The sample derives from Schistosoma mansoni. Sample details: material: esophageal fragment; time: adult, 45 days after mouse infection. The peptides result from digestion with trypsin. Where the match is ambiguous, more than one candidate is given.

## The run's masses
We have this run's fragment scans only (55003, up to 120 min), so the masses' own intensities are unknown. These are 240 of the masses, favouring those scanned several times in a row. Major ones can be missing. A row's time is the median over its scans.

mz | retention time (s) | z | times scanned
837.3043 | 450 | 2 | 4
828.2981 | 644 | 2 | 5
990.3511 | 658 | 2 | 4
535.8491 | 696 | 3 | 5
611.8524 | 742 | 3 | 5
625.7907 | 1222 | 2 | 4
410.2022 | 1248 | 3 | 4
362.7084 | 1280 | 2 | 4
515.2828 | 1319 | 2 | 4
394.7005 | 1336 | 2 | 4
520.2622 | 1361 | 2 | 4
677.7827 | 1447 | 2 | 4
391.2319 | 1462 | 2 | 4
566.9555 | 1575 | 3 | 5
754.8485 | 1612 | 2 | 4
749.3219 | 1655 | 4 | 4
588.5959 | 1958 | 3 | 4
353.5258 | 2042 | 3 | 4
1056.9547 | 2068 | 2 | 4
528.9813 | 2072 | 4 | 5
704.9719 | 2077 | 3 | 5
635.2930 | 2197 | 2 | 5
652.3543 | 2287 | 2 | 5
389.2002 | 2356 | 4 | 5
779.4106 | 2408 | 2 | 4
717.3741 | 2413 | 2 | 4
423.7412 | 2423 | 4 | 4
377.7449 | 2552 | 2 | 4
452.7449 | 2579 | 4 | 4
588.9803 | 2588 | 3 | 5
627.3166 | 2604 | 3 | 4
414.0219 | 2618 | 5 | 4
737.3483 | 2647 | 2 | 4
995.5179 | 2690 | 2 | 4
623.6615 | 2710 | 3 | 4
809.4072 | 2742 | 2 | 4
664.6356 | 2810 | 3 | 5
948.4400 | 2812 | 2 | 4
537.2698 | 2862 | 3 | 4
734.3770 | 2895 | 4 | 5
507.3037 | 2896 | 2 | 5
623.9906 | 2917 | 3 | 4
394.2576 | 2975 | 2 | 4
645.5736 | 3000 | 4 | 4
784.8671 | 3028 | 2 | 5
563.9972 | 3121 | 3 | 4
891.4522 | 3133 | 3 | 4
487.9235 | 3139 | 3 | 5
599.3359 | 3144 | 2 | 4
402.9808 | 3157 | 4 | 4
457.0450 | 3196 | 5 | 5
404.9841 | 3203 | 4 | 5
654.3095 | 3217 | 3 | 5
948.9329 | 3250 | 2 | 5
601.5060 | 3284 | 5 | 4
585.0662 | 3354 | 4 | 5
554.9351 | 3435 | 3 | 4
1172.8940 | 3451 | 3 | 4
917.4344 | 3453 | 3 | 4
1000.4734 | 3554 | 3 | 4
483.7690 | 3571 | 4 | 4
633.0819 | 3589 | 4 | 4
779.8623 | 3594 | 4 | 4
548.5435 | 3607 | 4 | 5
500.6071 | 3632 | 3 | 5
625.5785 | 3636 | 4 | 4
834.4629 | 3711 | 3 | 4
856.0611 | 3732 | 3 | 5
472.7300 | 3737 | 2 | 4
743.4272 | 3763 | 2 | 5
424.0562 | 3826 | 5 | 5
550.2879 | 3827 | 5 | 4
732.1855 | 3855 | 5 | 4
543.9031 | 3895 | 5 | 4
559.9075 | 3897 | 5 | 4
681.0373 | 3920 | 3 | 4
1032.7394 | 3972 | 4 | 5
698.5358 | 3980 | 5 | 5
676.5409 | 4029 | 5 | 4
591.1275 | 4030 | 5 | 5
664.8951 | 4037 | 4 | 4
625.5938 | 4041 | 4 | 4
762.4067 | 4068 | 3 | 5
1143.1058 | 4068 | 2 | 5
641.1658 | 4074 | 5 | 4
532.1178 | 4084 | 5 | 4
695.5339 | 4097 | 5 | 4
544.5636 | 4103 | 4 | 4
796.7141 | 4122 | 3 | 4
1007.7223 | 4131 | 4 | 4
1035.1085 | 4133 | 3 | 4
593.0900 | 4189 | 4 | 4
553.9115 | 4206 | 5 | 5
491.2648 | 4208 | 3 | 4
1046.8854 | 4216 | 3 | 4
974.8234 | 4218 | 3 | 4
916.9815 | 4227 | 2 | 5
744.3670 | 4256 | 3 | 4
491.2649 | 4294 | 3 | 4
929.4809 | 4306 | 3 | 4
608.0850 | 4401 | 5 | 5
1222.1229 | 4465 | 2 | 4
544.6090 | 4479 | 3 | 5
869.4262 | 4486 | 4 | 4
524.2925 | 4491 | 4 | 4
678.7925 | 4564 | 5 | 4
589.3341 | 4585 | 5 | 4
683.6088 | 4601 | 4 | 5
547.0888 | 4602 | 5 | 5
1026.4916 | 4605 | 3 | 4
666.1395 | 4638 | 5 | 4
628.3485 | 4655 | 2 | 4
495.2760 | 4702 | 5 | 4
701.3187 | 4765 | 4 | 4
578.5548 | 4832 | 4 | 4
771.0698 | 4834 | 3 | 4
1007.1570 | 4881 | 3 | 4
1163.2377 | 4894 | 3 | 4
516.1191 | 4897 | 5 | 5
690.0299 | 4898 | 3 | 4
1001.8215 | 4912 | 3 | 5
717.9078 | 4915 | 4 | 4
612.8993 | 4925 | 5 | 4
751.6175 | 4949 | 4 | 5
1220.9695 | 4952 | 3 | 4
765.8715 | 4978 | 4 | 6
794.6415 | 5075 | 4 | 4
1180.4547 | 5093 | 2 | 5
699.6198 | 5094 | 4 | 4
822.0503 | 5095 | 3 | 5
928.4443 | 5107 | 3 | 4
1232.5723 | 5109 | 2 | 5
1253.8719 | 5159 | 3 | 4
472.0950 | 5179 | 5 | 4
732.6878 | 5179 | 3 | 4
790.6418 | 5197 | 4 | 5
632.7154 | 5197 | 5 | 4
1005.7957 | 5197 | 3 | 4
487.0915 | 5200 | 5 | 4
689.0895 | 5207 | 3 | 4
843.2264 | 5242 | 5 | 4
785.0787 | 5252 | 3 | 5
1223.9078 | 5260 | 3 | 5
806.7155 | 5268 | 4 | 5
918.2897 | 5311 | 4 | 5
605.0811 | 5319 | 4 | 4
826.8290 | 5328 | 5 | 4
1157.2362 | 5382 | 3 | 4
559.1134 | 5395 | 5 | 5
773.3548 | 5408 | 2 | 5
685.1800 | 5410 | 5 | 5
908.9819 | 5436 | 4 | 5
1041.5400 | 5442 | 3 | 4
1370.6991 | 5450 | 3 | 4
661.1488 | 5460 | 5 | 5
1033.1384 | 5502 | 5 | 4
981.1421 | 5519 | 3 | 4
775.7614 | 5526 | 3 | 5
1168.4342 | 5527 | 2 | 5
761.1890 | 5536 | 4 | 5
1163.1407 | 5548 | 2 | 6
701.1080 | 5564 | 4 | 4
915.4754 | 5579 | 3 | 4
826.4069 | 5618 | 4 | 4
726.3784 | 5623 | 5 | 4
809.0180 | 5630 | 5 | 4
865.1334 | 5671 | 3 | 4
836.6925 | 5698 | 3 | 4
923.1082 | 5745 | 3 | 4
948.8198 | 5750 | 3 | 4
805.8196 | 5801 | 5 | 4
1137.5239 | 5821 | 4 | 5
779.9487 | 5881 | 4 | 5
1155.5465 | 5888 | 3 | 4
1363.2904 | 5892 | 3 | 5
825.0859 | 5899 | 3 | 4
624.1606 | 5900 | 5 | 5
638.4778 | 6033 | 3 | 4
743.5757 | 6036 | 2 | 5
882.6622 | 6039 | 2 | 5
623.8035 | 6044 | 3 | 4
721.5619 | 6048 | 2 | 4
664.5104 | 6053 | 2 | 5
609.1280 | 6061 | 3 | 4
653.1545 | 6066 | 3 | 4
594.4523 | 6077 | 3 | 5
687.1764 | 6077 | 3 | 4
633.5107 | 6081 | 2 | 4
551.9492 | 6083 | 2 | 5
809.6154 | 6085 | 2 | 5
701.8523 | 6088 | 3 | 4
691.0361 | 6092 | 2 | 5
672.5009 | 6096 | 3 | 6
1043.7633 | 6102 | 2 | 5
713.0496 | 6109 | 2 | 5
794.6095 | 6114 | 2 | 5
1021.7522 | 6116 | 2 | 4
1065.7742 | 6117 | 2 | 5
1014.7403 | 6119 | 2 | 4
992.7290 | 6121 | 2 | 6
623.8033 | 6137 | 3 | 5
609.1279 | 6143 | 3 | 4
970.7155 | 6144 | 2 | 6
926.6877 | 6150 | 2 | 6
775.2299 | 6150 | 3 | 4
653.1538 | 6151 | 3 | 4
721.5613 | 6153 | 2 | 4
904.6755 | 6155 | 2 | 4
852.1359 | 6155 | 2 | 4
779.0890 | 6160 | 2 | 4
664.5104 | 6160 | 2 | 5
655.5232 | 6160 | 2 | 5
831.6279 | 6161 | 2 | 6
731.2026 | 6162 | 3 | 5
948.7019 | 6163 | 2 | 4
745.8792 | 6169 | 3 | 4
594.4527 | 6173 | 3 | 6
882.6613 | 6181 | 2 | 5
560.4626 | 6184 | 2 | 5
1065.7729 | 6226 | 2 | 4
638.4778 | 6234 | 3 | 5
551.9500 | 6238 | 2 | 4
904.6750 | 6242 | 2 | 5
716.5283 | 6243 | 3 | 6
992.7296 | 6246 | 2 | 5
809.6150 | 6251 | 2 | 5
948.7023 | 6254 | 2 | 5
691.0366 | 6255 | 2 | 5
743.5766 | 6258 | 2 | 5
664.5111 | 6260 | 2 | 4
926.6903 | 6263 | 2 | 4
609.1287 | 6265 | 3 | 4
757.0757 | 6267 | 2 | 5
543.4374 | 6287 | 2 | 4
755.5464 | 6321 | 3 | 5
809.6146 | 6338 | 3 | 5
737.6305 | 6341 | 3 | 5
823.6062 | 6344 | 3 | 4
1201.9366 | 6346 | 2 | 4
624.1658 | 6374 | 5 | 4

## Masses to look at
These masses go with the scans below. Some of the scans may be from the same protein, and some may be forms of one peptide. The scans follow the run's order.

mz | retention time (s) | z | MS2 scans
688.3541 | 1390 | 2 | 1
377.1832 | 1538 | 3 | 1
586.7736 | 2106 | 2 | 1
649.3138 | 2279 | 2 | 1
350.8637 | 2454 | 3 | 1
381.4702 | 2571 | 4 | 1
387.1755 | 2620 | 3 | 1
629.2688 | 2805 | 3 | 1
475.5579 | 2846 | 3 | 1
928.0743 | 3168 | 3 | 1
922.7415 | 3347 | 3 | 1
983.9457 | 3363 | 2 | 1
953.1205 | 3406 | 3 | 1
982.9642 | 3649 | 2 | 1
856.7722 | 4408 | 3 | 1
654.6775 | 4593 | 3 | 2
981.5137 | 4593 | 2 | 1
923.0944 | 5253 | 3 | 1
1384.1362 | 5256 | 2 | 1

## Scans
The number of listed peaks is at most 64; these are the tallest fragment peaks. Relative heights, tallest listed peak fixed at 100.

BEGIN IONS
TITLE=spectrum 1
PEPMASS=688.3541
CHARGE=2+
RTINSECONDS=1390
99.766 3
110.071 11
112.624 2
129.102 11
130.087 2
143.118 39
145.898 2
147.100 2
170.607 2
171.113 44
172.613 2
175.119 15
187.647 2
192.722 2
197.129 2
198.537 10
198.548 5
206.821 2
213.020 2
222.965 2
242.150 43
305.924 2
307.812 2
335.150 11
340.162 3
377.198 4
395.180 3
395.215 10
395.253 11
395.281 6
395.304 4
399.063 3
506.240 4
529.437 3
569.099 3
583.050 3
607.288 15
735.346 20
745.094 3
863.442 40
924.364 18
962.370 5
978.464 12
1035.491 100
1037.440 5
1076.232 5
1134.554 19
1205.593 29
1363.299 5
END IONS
Call: AVAVGDKQTEAMR [0.99]
Annotation:
m/z 1035.49: y9
m/z 171.11: b2
m/z 242.15: b3
m/z 863.44: y7
m/z 143.12: a2
m/z 1205.59: y11
m/z 735.35: y6
m/z 1134.55: y10
m/z 175.12: y1
m/z 607.29: y5
m/z 978.46: y8
m/z 506.24: y4
m/z 377.20: y3

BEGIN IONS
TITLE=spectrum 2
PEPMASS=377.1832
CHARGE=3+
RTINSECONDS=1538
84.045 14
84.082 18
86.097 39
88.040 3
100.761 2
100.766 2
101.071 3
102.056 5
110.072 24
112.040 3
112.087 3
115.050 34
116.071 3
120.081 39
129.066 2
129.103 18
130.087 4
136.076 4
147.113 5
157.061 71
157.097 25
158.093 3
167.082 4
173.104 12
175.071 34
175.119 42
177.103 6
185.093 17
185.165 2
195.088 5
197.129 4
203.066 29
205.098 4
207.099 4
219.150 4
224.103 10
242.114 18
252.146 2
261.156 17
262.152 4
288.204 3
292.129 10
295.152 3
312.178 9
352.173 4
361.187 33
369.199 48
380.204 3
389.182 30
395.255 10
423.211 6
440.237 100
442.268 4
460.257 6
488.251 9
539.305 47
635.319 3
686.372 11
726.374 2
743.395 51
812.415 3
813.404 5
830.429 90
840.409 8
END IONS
Call: SDPSGFVAGHR [0.99]
Annotation:
m/z 440.24: y4
m/z 830.43: y8
m/z 743.40: y7
m/z 369.20: y3
m/z 539.31: y5
m/z 175.12: y1
m/z 120.08: F immonium
m/z 175.07: a2
m/z 389.18: PSGF internal
m/z 203.07: b2
m/z 157.10: PS-CO internal
m/z 110.07: H immonium
m/z 242.11: PSG internal
m/z 185.09: PS internal
m/z 686.37: y6
m/z 224.10: PSG-H2O internal
m/z 292.13: SGF internal
m/z 488.25: PSGFV internal
m/z 312.18: y2
m/z 423.21: y4-NH3
m/z 177.10: GF-CO internal
m/z 813.40: y8-NH3
m/z 195.09: GH internal
m/z 352.17: y3-NH3
m/z 205.10: GF internal
m/z 167.08: PS-H2O internal
m/z 112.09: R-NH3 immonium
m/z 295.15: y2-NH3
m/z 812.42: y8-H2O
m/z 101.07: AG-CO internal
m/z 158.09: y1-NH3
m/z 88.04: D immonium
m/z 129.07: AG internal
m/z 726.37: y7-NH3

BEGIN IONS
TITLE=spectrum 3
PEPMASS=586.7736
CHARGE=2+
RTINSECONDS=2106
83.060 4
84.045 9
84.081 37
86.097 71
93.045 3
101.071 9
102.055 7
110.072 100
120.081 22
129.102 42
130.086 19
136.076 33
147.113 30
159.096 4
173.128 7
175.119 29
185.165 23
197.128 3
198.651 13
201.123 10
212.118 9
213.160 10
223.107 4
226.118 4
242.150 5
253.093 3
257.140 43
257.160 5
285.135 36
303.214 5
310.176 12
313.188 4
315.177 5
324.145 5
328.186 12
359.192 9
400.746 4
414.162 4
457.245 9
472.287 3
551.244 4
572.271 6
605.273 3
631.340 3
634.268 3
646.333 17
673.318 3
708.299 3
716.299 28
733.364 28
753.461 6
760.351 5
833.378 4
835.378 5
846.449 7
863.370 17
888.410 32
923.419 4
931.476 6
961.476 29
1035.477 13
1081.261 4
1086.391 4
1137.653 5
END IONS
Call: HFGASTDFYK [0.99]
Annotation:
m/z 110.07: H immonium
m/z 257.14: a2
m/z 129.10: y1-H2O
m/z 84.08: K-NH3 immonium
m/z 285.14: b2
m/z 136.08: Y immonium
m/z 888.41: y8
m/z 147.11: y1
m/z 716.30: b7
m/z 120.08: F immonium
m/z 130.09: y1-NH3
m/z 863.37: b8
m/z 1035.48: y9
m/z 310.18: y2
m/z 457.25: y3
m/z 572.27: y4
m/z 835.38: a8
m/z 760.35: y6
m/z 324.15: b3-H2O
m/z 673.32: y5

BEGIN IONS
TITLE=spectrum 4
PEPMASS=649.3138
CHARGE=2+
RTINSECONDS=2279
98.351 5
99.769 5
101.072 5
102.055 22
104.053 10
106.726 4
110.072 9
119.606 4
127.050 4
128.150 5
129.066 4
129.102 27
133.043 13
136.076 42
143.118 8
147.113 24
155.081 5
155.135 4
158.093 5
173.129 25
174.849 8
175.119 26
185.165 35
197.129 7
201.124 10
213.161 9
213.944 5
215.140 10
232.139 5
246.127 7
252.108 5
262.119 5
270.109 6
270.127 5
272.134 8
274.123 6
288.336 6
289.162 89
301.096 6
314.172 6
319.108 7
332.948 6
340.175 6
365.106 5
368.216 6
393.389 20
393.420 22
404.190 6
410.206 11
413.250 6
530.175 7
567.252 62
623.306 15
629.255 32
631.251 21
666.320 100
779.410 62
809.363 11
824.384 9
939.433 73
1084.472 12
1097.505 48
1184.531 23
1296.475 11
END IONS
Call: ISGTC(+57.02)LVYDNR [0.99]
Annotation:
m/z 666.32: y5
m/z 289.16: y2
m/z 939.43: y7
m/z 567.25: y4
m/z 779.41: y6
m/z 1097.51: y9
m/z 136.08: Y immonium
m/z 185.17: LV-CO internal
m/z 175.12: y1
m/z 173.13: a2
m/z 1184.53: y10
m/z 133.04: C(cam) immonium
m/z 201.12: b2
m/z 213.16: LV internal
m/z 272.13: y2-NH3
m/z 246.13: C(+57.02)L-CO internal
m/z 319.11: GTC(+57.02) internal
m/z 404.19: y3
m/z 274.12: C(+57.02)L internal
m/z 301.10: GTC(+57.02)-H2O internal
m/z 158.09: y1-NH3

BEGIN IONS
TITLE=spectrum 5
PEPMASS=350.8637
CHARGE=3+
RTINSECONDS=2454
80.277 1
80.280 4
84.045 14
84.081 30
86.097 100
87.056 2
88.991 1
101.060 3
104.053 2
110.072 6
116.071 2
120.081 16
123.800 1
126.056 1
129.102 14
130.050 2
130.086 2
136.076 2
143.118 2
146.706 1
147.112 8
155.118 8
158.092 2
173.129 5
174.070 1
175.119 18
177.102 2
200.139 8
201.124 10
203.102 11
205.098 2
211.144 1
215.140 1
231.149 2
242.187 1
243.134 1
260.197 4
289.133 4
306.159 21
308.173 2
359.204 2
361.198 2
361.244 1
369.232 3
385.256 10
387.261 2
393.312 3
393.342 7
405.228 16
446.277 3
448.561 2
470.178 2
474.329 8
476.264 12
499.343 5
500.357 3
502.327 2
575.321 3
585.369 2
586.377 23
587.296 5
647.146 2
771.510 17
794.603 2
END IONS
Call: KLGFEAVMR [0.99]
Annotation:
m/z 86.10: L/I immonium
m/z 84.08: K-NH3 immonium
m/z 306.16: y2
m/z 175.12: y1
m/z 405.23: y3
m/z 120.08: F immonium
m/z 84.05: E-H2O immonium
m/z 476.26: y4
m/z 587.30: y5-H2O
m/z 289.13: y2-NH3
m/z 446.28: b4
m/z 575.32: b5
m/z 104.05: M immonium
m/z 158.09: y1-NH3
m/z 205.10: GF internal
m/z 177.10: GF-CO internal
m/z 242.19: b2

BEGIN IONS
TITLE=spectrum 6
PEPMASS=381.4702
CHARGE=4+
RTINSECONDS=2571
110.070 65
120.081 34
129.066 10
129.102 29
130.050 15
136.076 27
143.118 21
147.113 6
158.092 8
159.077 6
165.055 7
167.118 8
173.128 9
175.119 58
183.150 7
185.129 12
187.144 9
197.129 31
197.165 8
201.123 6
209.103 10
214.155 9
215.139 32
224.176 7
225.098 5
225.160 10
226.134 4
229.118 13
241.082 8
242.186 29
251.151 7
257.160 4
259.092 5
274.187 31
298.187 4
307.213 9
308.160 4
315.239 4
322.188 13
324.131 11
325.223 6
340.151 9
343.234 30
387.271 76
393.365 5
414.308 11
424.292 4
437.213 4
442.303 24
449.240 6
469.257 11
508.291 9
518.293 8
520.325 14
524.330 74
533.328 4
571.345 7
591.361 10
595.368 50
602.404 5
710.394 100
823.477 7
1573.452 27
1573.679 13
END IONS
Call: KLTVEEIDAHLVR [0.99]
Annotation:
m/z 710.39: y6
m/z 387.27: y3
m/z 524.33: y4
m/z 110.07: H immonium
m/z 175.12: y1
m/z 595.37: y5
m/z 215.14: LT internal
m/z 274.19: y2
m/z 197.13: LT-H2O internal
m/z 343.23: b3
m/z 242.19: b2
m/z 442.30: b4
m/z 229.12: VE internal
m/z 322.19: AHL internal
m/z 414.31: a4
m/z 324.13: DAH internal
m/z 209.10: AH internal
m/z 225.16: b2-NH3
m/z 187.14: LT-CO internal
m/z 173.13: TV-CO internal
m/z 508.29: precursor(3+)
m/z 241.08: EE-H2O internal
m/z 158.09: y1-NH3
m/z 823.48: y7
m/z 251.15: HL internal
m/z 224.18: b2-H2O
m/z 571.35: b5
m/z 325.22: b3-H2O
m/z 201.12: TV internal
m/z 259.09: EE internal
m/z 315.24: a3
m/z 424.29: b4-H2O
m/z 437.21: IDAH internal
m/z 298.19: y5(2+)
m/z 257.16: y2-NH3

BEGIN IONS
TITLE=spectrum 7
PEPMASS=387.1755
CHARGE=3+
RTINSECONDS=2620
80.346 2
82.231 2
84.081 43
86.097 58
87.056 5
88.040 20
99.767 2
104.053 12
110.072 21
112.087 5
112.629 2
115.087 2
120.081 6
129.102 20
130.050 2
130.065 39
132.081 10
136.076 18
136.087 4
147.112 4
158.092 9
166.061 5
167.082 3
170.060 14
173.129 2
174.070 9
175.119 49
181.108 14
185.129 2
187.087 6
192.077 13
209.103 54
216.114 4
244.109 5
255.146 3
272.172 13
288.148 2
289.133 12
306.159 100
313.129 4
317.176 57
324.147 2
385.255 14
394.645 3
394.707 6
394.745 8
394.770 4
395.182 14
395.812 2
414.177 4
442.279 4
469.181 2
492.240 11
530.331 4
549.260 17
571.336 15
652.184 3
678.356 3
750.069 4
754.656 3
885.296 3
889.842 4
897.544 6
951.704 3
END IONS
Call: AHWTDGWMR [0.99]
Annotation:
m/z 306.16: y2
m/z 209.10: b2
m/z 175.12: y1
m/z 110.07: H immonium
m/z 88.04: D immonium
m/z 549.26: y4
m/z 181.11: a2
m/z 395.18: b3
m/z 289.13: y2-NH3
m/z 104.05: M immonium
m/z 492.24: y3
m/z 158.09: y1-NH3
m/z 112.09: R-NH3 immonium
m/z 288.15: y2-H2O

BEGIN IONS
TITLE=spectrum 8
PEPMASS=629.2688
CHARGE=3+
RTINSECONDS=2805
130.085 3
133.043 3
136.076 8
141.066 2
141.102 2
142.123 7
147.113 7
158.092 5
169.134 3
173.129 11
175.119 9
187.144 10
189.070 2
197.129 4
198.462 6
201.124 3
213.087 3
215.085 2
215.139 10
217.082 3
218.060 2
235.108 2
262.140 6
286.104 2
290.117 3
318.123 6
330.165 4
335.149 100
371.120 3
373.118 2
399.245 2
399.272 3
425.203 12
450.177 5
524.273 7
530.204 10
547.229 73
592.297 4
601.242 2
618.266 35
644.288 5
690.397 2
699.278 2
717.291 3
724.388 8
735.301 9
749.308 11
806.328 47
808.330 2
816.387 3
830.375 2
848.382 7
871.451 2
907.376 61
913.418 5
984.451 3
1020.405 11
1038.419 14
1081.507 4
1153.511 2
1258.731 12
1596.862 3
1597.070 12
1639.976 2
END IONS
Call: LTDSTGC(+57.02)IMTGMAPDC(+57.02)R [0.99]
Annotation:
m/z 335.15: y2
m/z 547.23: y4
m/z 907.38: y8
m/z 806.33: y7
m/z 618.27: y5
m/z 1038.42: y9
m/z 749.31: y6
m/z 1020.41: y9-H2O
m/z 530.20: y4-NH3
m/z 215.14: b2
m/z 187.14: a2
m/z 735.30: b7
m/z 175.12: y1
m/z 848.38: b8
m/z 318.12: y2-NH3
m/z 450.18: y3
m/z 158.09: y1-NH3
m/z 330.17: b3
m/z 197.13: b2-H2O
m/z 717.29: b7-H2O
m/z 290.12: MTG internal
m/z 133.04: C(cam) immonium
m/z 213.09: PD internal
m/z 217.08: TD internal
m/z 189.07: GM internal
m/z 830.38: b8-H2O
m/z 373.12: PDC(+57.02) internal
m/z 218.06: GC(+57.02) internal
m/z 601.24: y5-NH3

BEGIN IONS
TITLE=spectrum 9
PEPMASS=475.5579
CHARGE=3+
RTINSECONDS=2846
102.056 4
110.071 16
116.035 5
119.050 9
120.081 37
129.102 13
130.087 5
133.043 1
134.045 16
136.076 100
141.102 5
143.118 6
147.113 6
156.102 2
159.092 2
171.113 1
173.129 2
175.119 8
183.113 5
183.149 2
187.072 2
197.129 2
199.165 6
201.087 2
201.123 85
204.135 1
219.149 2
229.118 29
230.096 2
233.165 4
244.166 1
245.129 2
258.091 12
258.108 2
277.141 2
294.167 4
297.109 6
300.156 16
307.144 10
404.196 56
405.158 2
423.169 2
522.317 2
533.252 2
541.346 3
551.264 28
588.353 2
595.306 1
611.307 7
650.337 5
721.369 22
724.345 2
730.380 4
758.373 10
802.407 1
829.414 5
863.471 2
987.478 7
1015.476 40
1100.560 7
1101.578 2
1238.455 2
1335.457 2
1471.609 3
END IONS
Call: HRYPGFAEGLYD [0.99]
Annotation:
m/z 136.08: Y immonium
m/z 1015.48: b9
m/z 120.08: F immonium
m/z 229.12: b3(2+)
m/z 134.05: y1
m/z 110.07: H immonium
m/z 300.16: EGL internal
m/z 758.37: b6
m/z 611.31: b5
m/z 987.48: a9
m/z 297.11: y2
m/z 143.12: GL-CO internal
m/z 116.04: y1-H2O
m/z 829.41: b7
m/z 730.38: a6
m/z 294.17: b2
m/z 102.06: E immonium
m/z 258.11: AEG internal
m/z 277.14: b2-NH3
m/z 187.07: EG internal
m/z 201.09: AE internal
m/z 171.11: GL internal

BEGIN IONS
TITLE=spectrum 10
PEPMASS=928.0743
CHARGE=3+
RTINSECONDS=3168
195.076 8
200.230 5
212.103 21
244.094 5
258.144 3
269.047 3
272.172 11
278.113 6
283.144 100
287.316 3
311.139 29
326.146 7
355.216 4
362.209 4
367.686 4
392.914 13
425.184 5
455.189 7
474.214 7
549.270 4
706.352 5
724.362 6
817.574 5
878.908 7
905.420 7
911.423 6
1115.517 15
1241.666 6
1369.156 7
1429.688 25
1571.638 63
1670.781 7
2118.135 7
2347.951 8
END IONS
Call: FYNPNNEM(+15.99)M(+15.99)YPGEENLMFTRPR [0.55]
Annotation:
m/z 283.14: a2
m/z 311.14: b2
m/z 1429.69: y12-NH3
m/z 212.10: NP internal
m/z 272.17: y2
m/z 326.15: NPN internal
m/z 455.19: PNNE internal
m/z 878.91: y14(2+)
m/z 278.11: YN internal
m/z 244.09: NE internal
m/z 425.18: b3

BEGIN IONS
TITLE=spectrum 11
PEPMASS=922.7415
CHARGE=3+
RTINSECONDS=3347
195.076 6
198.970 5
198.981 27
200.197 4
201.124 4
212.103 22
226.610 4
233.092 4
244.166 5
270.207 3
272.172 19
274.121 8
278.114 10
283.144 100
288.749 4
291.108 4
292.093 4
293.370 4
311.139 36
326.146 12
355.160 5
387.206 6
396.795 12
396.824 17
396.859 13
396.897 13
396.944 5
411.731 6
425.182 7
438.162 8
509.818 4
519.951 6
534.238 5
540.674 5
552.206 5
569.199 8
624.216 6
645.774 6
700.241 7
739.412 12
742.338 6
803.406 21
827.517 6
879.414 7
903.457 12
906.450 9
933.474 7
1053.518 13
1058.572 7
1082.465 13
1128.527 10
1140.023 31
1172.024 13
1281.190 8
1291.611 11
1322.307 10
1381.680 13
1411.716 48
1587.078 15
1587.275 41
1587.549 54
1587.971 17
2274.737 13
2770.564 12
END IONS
Call: FYNPNNEMMYPGEENLM(+15.99)FTRPR [0.30]; FYNPNNEMM(+15.99)YPGEENLMFTRPR [0.15]; FYNPNNEM(+15.99)MYPGEENLMFTRPR [0.10]
Too few site-determining ions to place the modification firmly.
Annotation (top candidate):
m/z 283.14: a2
m/z 311.14: b2
m/z 272.17: y2
m/z 326.15: NPN internal
m/z 1291.61: y10-NH3
m/z 425.18: b3

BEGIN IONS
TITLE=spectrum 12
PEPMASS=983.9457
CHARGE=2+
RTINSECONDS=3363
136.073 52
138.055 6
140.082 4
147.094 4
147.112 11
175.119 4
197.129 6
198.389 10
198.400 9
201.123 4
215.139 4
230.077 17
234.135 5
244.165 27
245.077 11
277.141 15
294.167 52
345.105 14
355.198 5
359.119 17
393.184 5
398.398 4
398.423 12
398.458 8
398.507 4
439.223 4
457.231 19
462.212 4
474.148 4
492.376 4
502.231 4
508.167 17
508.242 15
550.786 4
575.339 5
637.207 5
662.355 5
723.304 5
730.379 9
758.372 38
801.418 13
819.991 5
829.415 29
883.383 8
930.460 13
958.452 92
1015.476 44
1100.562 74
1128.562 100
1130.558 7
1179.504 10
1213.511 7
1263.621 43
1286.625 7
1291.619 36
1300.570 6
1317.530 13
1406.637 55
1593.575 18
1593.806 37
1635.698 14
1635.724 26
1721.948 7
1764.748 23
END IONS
Relative to scan 9, this peptide measures about 542.22 Da heavier. The peaks in common include that scan's b2, b6, b7 and b9.
Call: HRYPGFAEGLYDNDELA [0.99]
Annotation:
m/z 1128.56: b10
m/z 958.45: b8
m/z 1100.56: a10
m/z 1406.64: b12
m/z 136.07: Y immonium
m/z 294.17: b2
m/z 1015.48: b9
m/z 1263.62: a11
m/z 758.37: b6
m/z 1291.62: b11
m/z 829.42: b7
m/z 1635.72: b14
m/z 1764.75: b15
m/z 457.23: b3
m/z 359.12: NDE internal
m/z 230.08: DN internal
m/z 508.17: YDND internal
m/z 508.24: b9(2+)
m/z 277.14: b2-NH3
m/z 345.11: DND internal
m/z 801.42: a7
m/z 930.46: a8
m/z 245.08: DE internal
m/z 730.38: a6
m/z 474.15: DNDE internal
m/z 502.23: PGFAE internal
m/z 439.22: b3-H2O

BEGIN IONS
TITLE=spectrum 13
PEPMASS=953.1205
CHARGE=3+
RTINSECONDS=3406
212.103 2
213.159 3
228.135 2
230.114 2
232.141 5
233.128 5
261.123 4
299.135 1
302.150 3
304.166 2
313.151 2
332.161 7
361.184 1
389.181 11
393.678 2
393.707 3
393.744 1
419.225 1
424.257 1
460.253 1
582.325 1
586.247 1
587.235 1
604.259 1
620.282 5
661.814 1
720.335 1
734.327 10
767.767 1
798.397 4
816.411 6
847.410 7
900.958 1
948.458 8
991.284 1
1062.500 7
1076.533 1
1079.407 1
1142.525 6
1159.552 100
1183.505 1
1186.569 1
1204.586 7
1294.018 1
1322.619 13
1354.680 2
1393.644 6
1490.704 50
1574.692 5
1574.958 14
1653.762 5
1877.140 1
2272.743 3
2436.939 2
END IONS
Call: VLTQSATDPYQYPAYPNTLNC(+57.02)VEGR [0.99]
Annotation:
m/z 1159.55: y10
m/z 1490.70: y13
m/z 1322.62: y11
m/z 389.18: PYQ internal
m/z 734.33: y6
m/z 948.46: y8
m/z 1062.50: y9
m/z 1204.59: b11
m/z 332.16: YPA internal
m/z 847.41: y7
m/z 1142.53: y10-NH3
m/z 1393.64: y12
m/z 816.41: b8
m/z 233.13: PY-CO internal
m/z 620.28: y5
m/z 232.14: y2
m/z 1653.76: y14
m/z 261.12: PY internal
m/z 798.40: b8-H2O
m/z 213.16: b2
m/z 230.11: TQ internal
m/z 228.14: LN internal
m/z 212.10: PN internal
m/z 313.15: PNT internal
m/z 1076.53: b10
m/z 424.26: b4-H2O
m/z 361.18: y3
m/z 460.25: y4
m/z 720.34: PYQYPA internal
m/z 1186.57: b11-H2O
m/z 582.33: b6-H2O
m/z 661.81: y11(2+)

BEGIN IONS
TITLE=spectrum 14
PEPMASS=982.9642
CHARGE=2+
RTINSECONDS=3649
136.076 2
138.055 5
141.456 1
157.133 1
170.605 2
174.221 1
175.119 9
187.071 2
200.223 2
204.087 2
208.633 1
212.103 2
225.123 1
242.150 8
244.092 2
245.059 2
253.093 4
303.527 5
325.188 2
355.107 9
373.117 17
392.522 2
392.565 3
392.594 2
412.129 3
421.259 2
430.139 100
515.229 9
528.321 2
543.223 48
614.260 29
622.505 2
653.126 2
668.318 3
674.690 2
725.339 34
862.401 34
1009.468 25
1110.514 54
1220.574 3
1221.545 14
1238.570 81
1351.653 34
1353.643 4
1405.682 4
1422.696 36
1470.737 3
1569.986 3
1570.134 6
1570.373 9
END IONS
Call: C(+39.99)TQGLAIQTFHGSC(+57.02)FVR [0.75]
Annotation:
m/z 430.14: b4
m/z 1238.57: y10
m/z 1110.51: y9
m/z 543.22: b5
m/z 1422.70: y12
m/z 725.34: y6
m/z 1351.65: y11
m/z 862.40: y7
m/z 614.26: b6
m/z 1009.47: y8
m/z 373.12: b3
m/z 1221.55: y10-NH3
m/z 175.12: y1
m/z 515.23: a5
m/z 355.11: b3-H2O
m/z 242.15: IQ internal
m/z 668.32: y5
m/z 412.13: b4-H2O
m/z 245.06: b2
m/z 421.26: y3

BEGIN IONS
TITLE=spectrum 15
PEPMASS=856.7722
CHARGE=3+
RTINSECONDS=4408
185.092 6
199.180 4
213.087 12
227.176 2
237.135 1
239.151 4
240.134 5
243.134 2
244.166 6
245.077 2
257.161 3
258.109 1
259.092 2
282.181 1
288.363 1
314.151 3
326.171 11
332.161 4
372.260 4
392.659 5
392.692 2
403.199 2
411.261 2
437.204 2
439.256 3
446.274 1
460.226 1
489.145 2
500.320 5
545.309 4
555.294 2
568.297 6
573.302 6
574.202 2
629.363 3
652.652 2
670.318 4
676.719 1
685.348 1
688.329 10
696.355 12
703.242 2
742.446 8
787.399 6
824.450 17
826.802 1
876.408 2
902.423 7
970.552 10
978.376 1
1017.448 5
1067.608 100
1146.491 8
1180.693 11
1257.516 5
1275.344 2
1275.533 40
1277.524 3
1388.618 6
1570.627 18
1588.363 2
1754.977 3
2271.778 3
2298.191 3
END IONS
Call: PSFAGLDVDDEEIIPDILEQKPK [0.99]
Annotation:
m/z 1067.61: y9
m/z 1275.53: b12
m/z 696.36: PDILEQ internal
m/z 213.09: PD internal
m/z 1180.69: y10
m/z 326.17: IPD internal
m/z 688.33: b7
m/z 970.55: y8
m/z 1146.49: b11
m/z 742.45: y6
m/z 902.42: b9
m/z 573.30: b6
m/z 185.09: b2
m/z 568.30: PDILE internal
m/z 1388.62: b13
m/z 787.40: b8
m/z 244.17: y2
m/z 1257.52: b12-H2O
m/z 1017.45: b10
m/z 500.32: y4
m/z 545.31: a6
m/z 332.16: b3
m/z 372.26: y3
m/z 670.32: b7-H2O
m/z 199.18: II-CO internal
m/z 439.26: IIPD internal
m/z 629.36: y5
m/z 314.15: b3-H2O
m/z 257.16: QK internal
m/z 555.29: b6-H2O
m/z 259.09: EE internal
m/z 489.15: DDEE internal
m/z 403.20: b4
m/z 227.18: II internal
m/z 245.08: DE internal
m/z 243.13: EI internal
m/z 460.23: b5
m/z 258.11: EQ internal

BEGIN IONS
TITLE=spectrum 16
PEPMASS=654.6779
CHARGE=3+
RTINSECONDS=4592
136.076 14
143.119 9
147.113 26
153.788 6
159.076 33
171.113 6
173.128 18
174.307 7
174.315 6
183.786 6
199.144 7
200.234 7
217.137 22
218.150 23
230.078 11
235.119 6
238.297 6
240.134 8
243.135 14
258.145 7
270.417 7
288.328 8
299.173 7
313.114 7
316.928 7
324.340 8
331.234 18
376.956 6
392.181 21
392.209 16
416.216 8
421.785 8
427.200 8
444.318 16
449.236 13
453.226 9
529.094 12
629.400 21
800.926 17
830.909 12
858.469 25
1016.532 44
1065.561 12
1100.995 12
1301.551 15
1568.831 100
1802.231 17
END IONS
Call: SADGILEFISANDGQILAK [0.90]
Annotation:
m/z 1016.53: y10
m/z 159.08: b2
m/z 147.11: y1
m/z 858.47: y8
m/z 218.15: y2
m/z 629.40: y6
m/z 331.23: y3
m/z 444.32: y4
m/z 299.17: GQI internal
m/z 313.11: b4-H2O

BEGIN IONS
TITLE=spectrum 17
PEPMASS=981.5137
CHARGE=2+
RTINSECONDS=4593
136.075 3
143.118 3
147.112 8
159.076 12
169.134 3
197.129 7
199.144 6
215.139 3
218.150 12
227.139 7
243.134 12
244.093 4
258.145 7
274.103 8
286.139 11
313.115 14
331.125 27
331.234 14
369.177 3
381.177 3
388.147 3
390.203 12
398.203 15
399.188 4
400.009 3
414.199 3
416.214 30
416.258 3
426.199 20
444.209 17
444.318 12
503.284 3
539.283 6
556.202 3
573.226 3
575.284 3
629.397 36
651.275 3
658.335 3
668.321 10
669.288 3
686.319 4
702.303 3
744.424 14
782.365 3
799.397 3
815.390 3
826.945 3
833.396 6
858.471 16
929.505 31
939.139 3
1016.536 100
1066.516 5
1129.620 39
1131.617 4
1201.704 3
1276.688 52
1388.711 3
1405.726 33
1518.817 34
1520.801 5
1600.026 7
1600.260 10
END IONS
Same neutral mass as scan 16, in a different charge state and at about the same time. The peaks in common include that scan's b2, y1, y2, y3, y4, y6, y8 and y10.
Call: SADGILEFISANDGQILAK [0.99]
Annotation:
m/z 1016.54: y10
m/z 1276.69: y12
m/z 1129.62: y11
m/z 629.40: y6
m/z 1518.82: y14
m/z 1405.73: y13
m/z 929.51: y9
m/z 416.21: a5
m/z 331.13: b4
m/z 426.20: b5-H2O
m/z 444.21: b5
m/z 858.47: y8
m/z 744.42: y7
m/z 313.12: b4-H2O
m/z 331.23: y3
m/z 390.20: LEF internal
m/z 444.32: y4
m/z 218.15: y2
m/z 159.08: b2
m/z 243.13: LE internal
m/z 286.14: DGI internal
m/z 668.32: b7-H2O
m/z 147.11: y1
m/z 274.10: b3
m/z 833.40: b8
m/z 539.28: b6-H2O
m/z 244.09: ADG internal
m/z 414.20: DGQI internal
m/z 1388.71: y13-NH3
m/z 815.39: b8-H2O
m/z 503.28: ILEF internal
m/z 215.14: LE-CO internal
m/z 388.15: SAND internal

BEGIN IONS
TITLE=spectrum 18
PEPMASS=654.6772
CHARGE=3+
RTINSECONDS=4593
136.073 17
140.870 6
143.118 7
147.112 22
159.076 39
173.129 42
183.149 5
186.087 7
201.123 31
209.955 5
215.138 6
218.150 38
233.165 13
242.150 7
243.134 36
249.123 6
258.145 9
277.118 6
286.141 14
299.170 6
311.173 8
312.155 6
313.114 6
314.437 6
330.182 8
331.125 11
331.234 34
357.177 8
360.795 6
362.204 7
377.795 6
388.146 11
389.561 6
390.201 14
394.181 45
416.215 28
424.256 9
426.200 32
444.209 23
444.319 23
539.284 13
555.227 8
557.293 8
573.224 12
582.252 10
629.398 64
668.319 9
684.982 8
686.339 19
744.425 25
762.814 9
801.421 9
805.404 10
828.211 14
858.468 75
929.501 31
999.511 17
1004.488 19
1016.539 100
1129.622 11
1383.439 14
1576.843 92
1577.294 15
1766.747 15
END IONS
The same precursor as scan 16 and at about the same time. Recurring here: scan 16's b2, y1, y2, y3, y4, y6, y8 and y10.
Call: SADGILEFISANDGQILAK [0.99]
Annotation:
m/z 1016.54: y10
m/z 858.47: y8
m/z 629.40: y6
m/z 159.08: b2
m/z 218.15: y2
m/z 243.13: LE internal
m/z 331.23: y3
m/z 426.20: b5-H2O
m/z 929.50: y9
m/z 201.12: y2-NH3
m/z 416.22: a5
m/z 744.43: y7
m/z 444.21: b5
m/z 444.32: y4
m/z 147.11: y1
m/z 686.34: b7
m/z 999.51: y10-NH3
m/z 286.14: DGI internal
m/z 390.20: LEF internal
m/z 539.28: b6-H2O
m/z 1129.62: y11
m/z 331.13: b4
m/z 388.15: SAND internal
m/z 668.32: b7-H2O
m/z 357.18: ADGI internal
m/z 557.29: b6
m/z 186.09: AN internal
m/z 242.15: QI internal
m/z 313.11: b4-H2O
m/z 215.14: LE-CO internal
m/z 299.17: GQI internal
m/z 249.12: EF-CO internal
m/z 277.12: EF internal

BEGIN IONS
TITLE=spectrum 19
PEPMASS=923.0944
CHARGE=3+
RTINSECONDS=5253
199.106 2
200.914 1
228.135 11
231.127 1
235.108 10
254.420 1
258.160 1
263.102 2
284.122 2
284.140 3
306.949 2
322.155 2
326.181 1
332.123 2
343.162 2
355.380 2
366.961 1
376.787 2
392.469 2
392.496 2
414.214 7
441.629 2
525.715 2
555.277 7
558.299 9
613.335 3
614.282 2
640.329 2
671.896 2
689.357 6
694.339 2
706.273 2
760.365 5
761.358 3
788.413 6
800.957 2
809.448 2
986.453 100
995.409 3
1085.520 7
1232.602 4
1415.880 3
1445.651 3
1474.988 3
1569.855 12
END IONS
Call: DFSWSPSDNILAYWVPESDNTPAR [0.60]
Annotation:
m/z 986.45: y9
m/z 228.14: NI internal
m/z 235.11: a2
m/z 558.30: y5
m/z 1085.52: y10
m/z 760.37: y7
m/z 263.10: b2
m/z 640.33: PSDNIL internal
m/z 199.11: TP internal
m/z 343.16: DNI internal
m/z 332.12: b3-H2O
m/z 326.18: y3-NH3

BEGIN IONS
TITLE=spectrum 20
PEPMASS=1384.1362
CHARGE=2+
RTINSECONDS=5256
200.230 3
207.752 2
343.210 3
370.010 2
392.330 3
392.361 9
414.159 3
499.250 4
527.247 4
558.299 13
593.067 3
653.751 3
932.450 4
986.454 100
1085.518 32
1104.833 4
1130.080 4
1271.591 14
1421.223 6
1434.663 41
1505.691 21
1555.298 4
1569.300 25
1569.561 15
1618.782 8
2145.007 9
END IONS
Call: DFSWSPSDNILAYWVPESDNTPAR [0.90]
Annotation:
m/z 986.45: y9
m/z 1434.66: y12
m/z 1085.52: y10
m/z 1505.69: y13
m/z 1271.59: y11
m/z 558.30: y5
m/z 2145.01: y19
m/z 1618.78: y14
m/z 527.25: PSDNI internal
m/z 343.21: y3
m/z 414.16: PSDN internal

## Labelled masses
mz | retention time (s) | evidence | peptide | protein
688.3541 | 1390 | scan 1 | AVAVGDKQTEAMR | Proteasome subunit alpha type-6 (A0A3Q0KVA6)
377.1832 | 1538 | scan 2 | SDPSGFVAGHR | Proteasome subunit alpha type-6 (A0A3Q0KVA6)
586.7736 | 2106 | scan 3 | HFGASTDFYK | Protein transport protein Sec24B (A0A5K4F275)
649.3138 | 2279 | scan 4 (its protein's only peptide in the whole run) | ISGTC(+57.02)LVYDNR | Histone deacetylase,putative (A0A3Q0KMY1) (rests on one peptide)
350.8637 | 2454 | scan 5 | KLGFEAVMR | Protein transport protein Sec24B (A0A5K4F275)
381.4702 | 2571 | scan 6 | KLTVEEIDAHLVR | Proteasome subunit alpha type-6 (A0A3Q0KVA6)
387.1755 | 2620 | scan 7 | AHWTDGWMR | Eukaryotic translation initiation factor 3 subunit B (A0A3Q0KGE3)
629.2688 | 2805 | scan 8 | LTDSTGC(+57.02)IMTGMAPDC(+57.02)R | Proteasome subunit alpha type-6 (A0A3Q0KVA6)
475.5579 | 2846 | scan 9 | HRYPGFAEGLYD | Secreted protein (G4VFV9)
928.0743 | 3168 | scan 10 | FYNPNNEM(+15.99)M(+15.99)YPGEENLMFTRPR (uncertain) | Secreted protein (G4VFV9), if the peptide is right
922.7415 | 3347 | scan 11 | FYNPNNEMMYPGEENLM(+15.99)FTRPR (only a guess) | Secreted protein (G4VFV9), if the peptide is right
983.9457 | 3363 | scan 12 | HRYPGFAEGLYDNDELA | Secreted protein (G4VFV9)
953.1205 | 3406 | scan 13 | VLTQSATDPYQYPAYPNTLNC(+57.02)VEGR | Protein transport protein Sec24B (A0A5K4F275)
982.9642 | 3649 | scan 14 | C(+39.99)TQGLAIQTFHGSC(+57.02)FVR (uncertain) | Protein transport protein Sec24B (A0A5K4F275), if the peptide is right
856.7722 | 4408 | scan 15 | PSFAGLDVDDEEIIPDILEQKPK | Eukaryotic translation initiation factor 3 subunit B (A0A3Q0KGE3)
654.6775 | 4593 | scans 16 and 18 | SADGILEFISANDGQILAK | Eukaryotic translation initiation factor 3 subunit B (A0A3Q0KGE3)
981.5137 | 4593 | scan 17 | SADGILEFISANDGQILAK | Eukaryotic translation initiation factor 3 subunit B (A0A3Q0KGE3)
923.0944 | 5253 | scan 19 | DFSWSPSDNILAYWVPESDNTPAR (uncertain) | Eukaryotic translation initiation factor 3 subunit B (A0A3Q0KGE3), if the peptide is right
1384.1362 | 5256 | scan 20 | DFSWSPSDNILAYWVPESDNTPAR | Eukaryotic translation initiation factor 3 subunit B (A0A3Q0KGE3)

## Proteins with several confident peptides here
- Scans 1, 2, 6 and 8: 4 peptides of Proteasome subunit alpha type-6 (A0A3Q0KVA6). These scans cover residues 73-89, 156-179 and 231-243 of its 248 residues.
- Scans 3, 5 and 13: 3 peptides of Protein transport protein Sec24B (A0A5K4F275). These scans cover residues 49-73, 708-717 and 811-819 of its 1230 residues. Scan 14 may belong here too.
- Scans 7, 15, 16, 17, 18 and 20: 4 peptides of Eukaryotic translation initiation factor 3 subunit B (A0A3Q0KGE3). These scans cover residues 2-24, 180-188, 315-338 and 488-506 of its 671 residues. Scan 19 may belong here too.
- Scans 9 and 12: 2 peptides of Secreted protein (G4VFV9). These scans cover residues 69-85 of its 87 residues. Scans 10 and 11 may belong here too.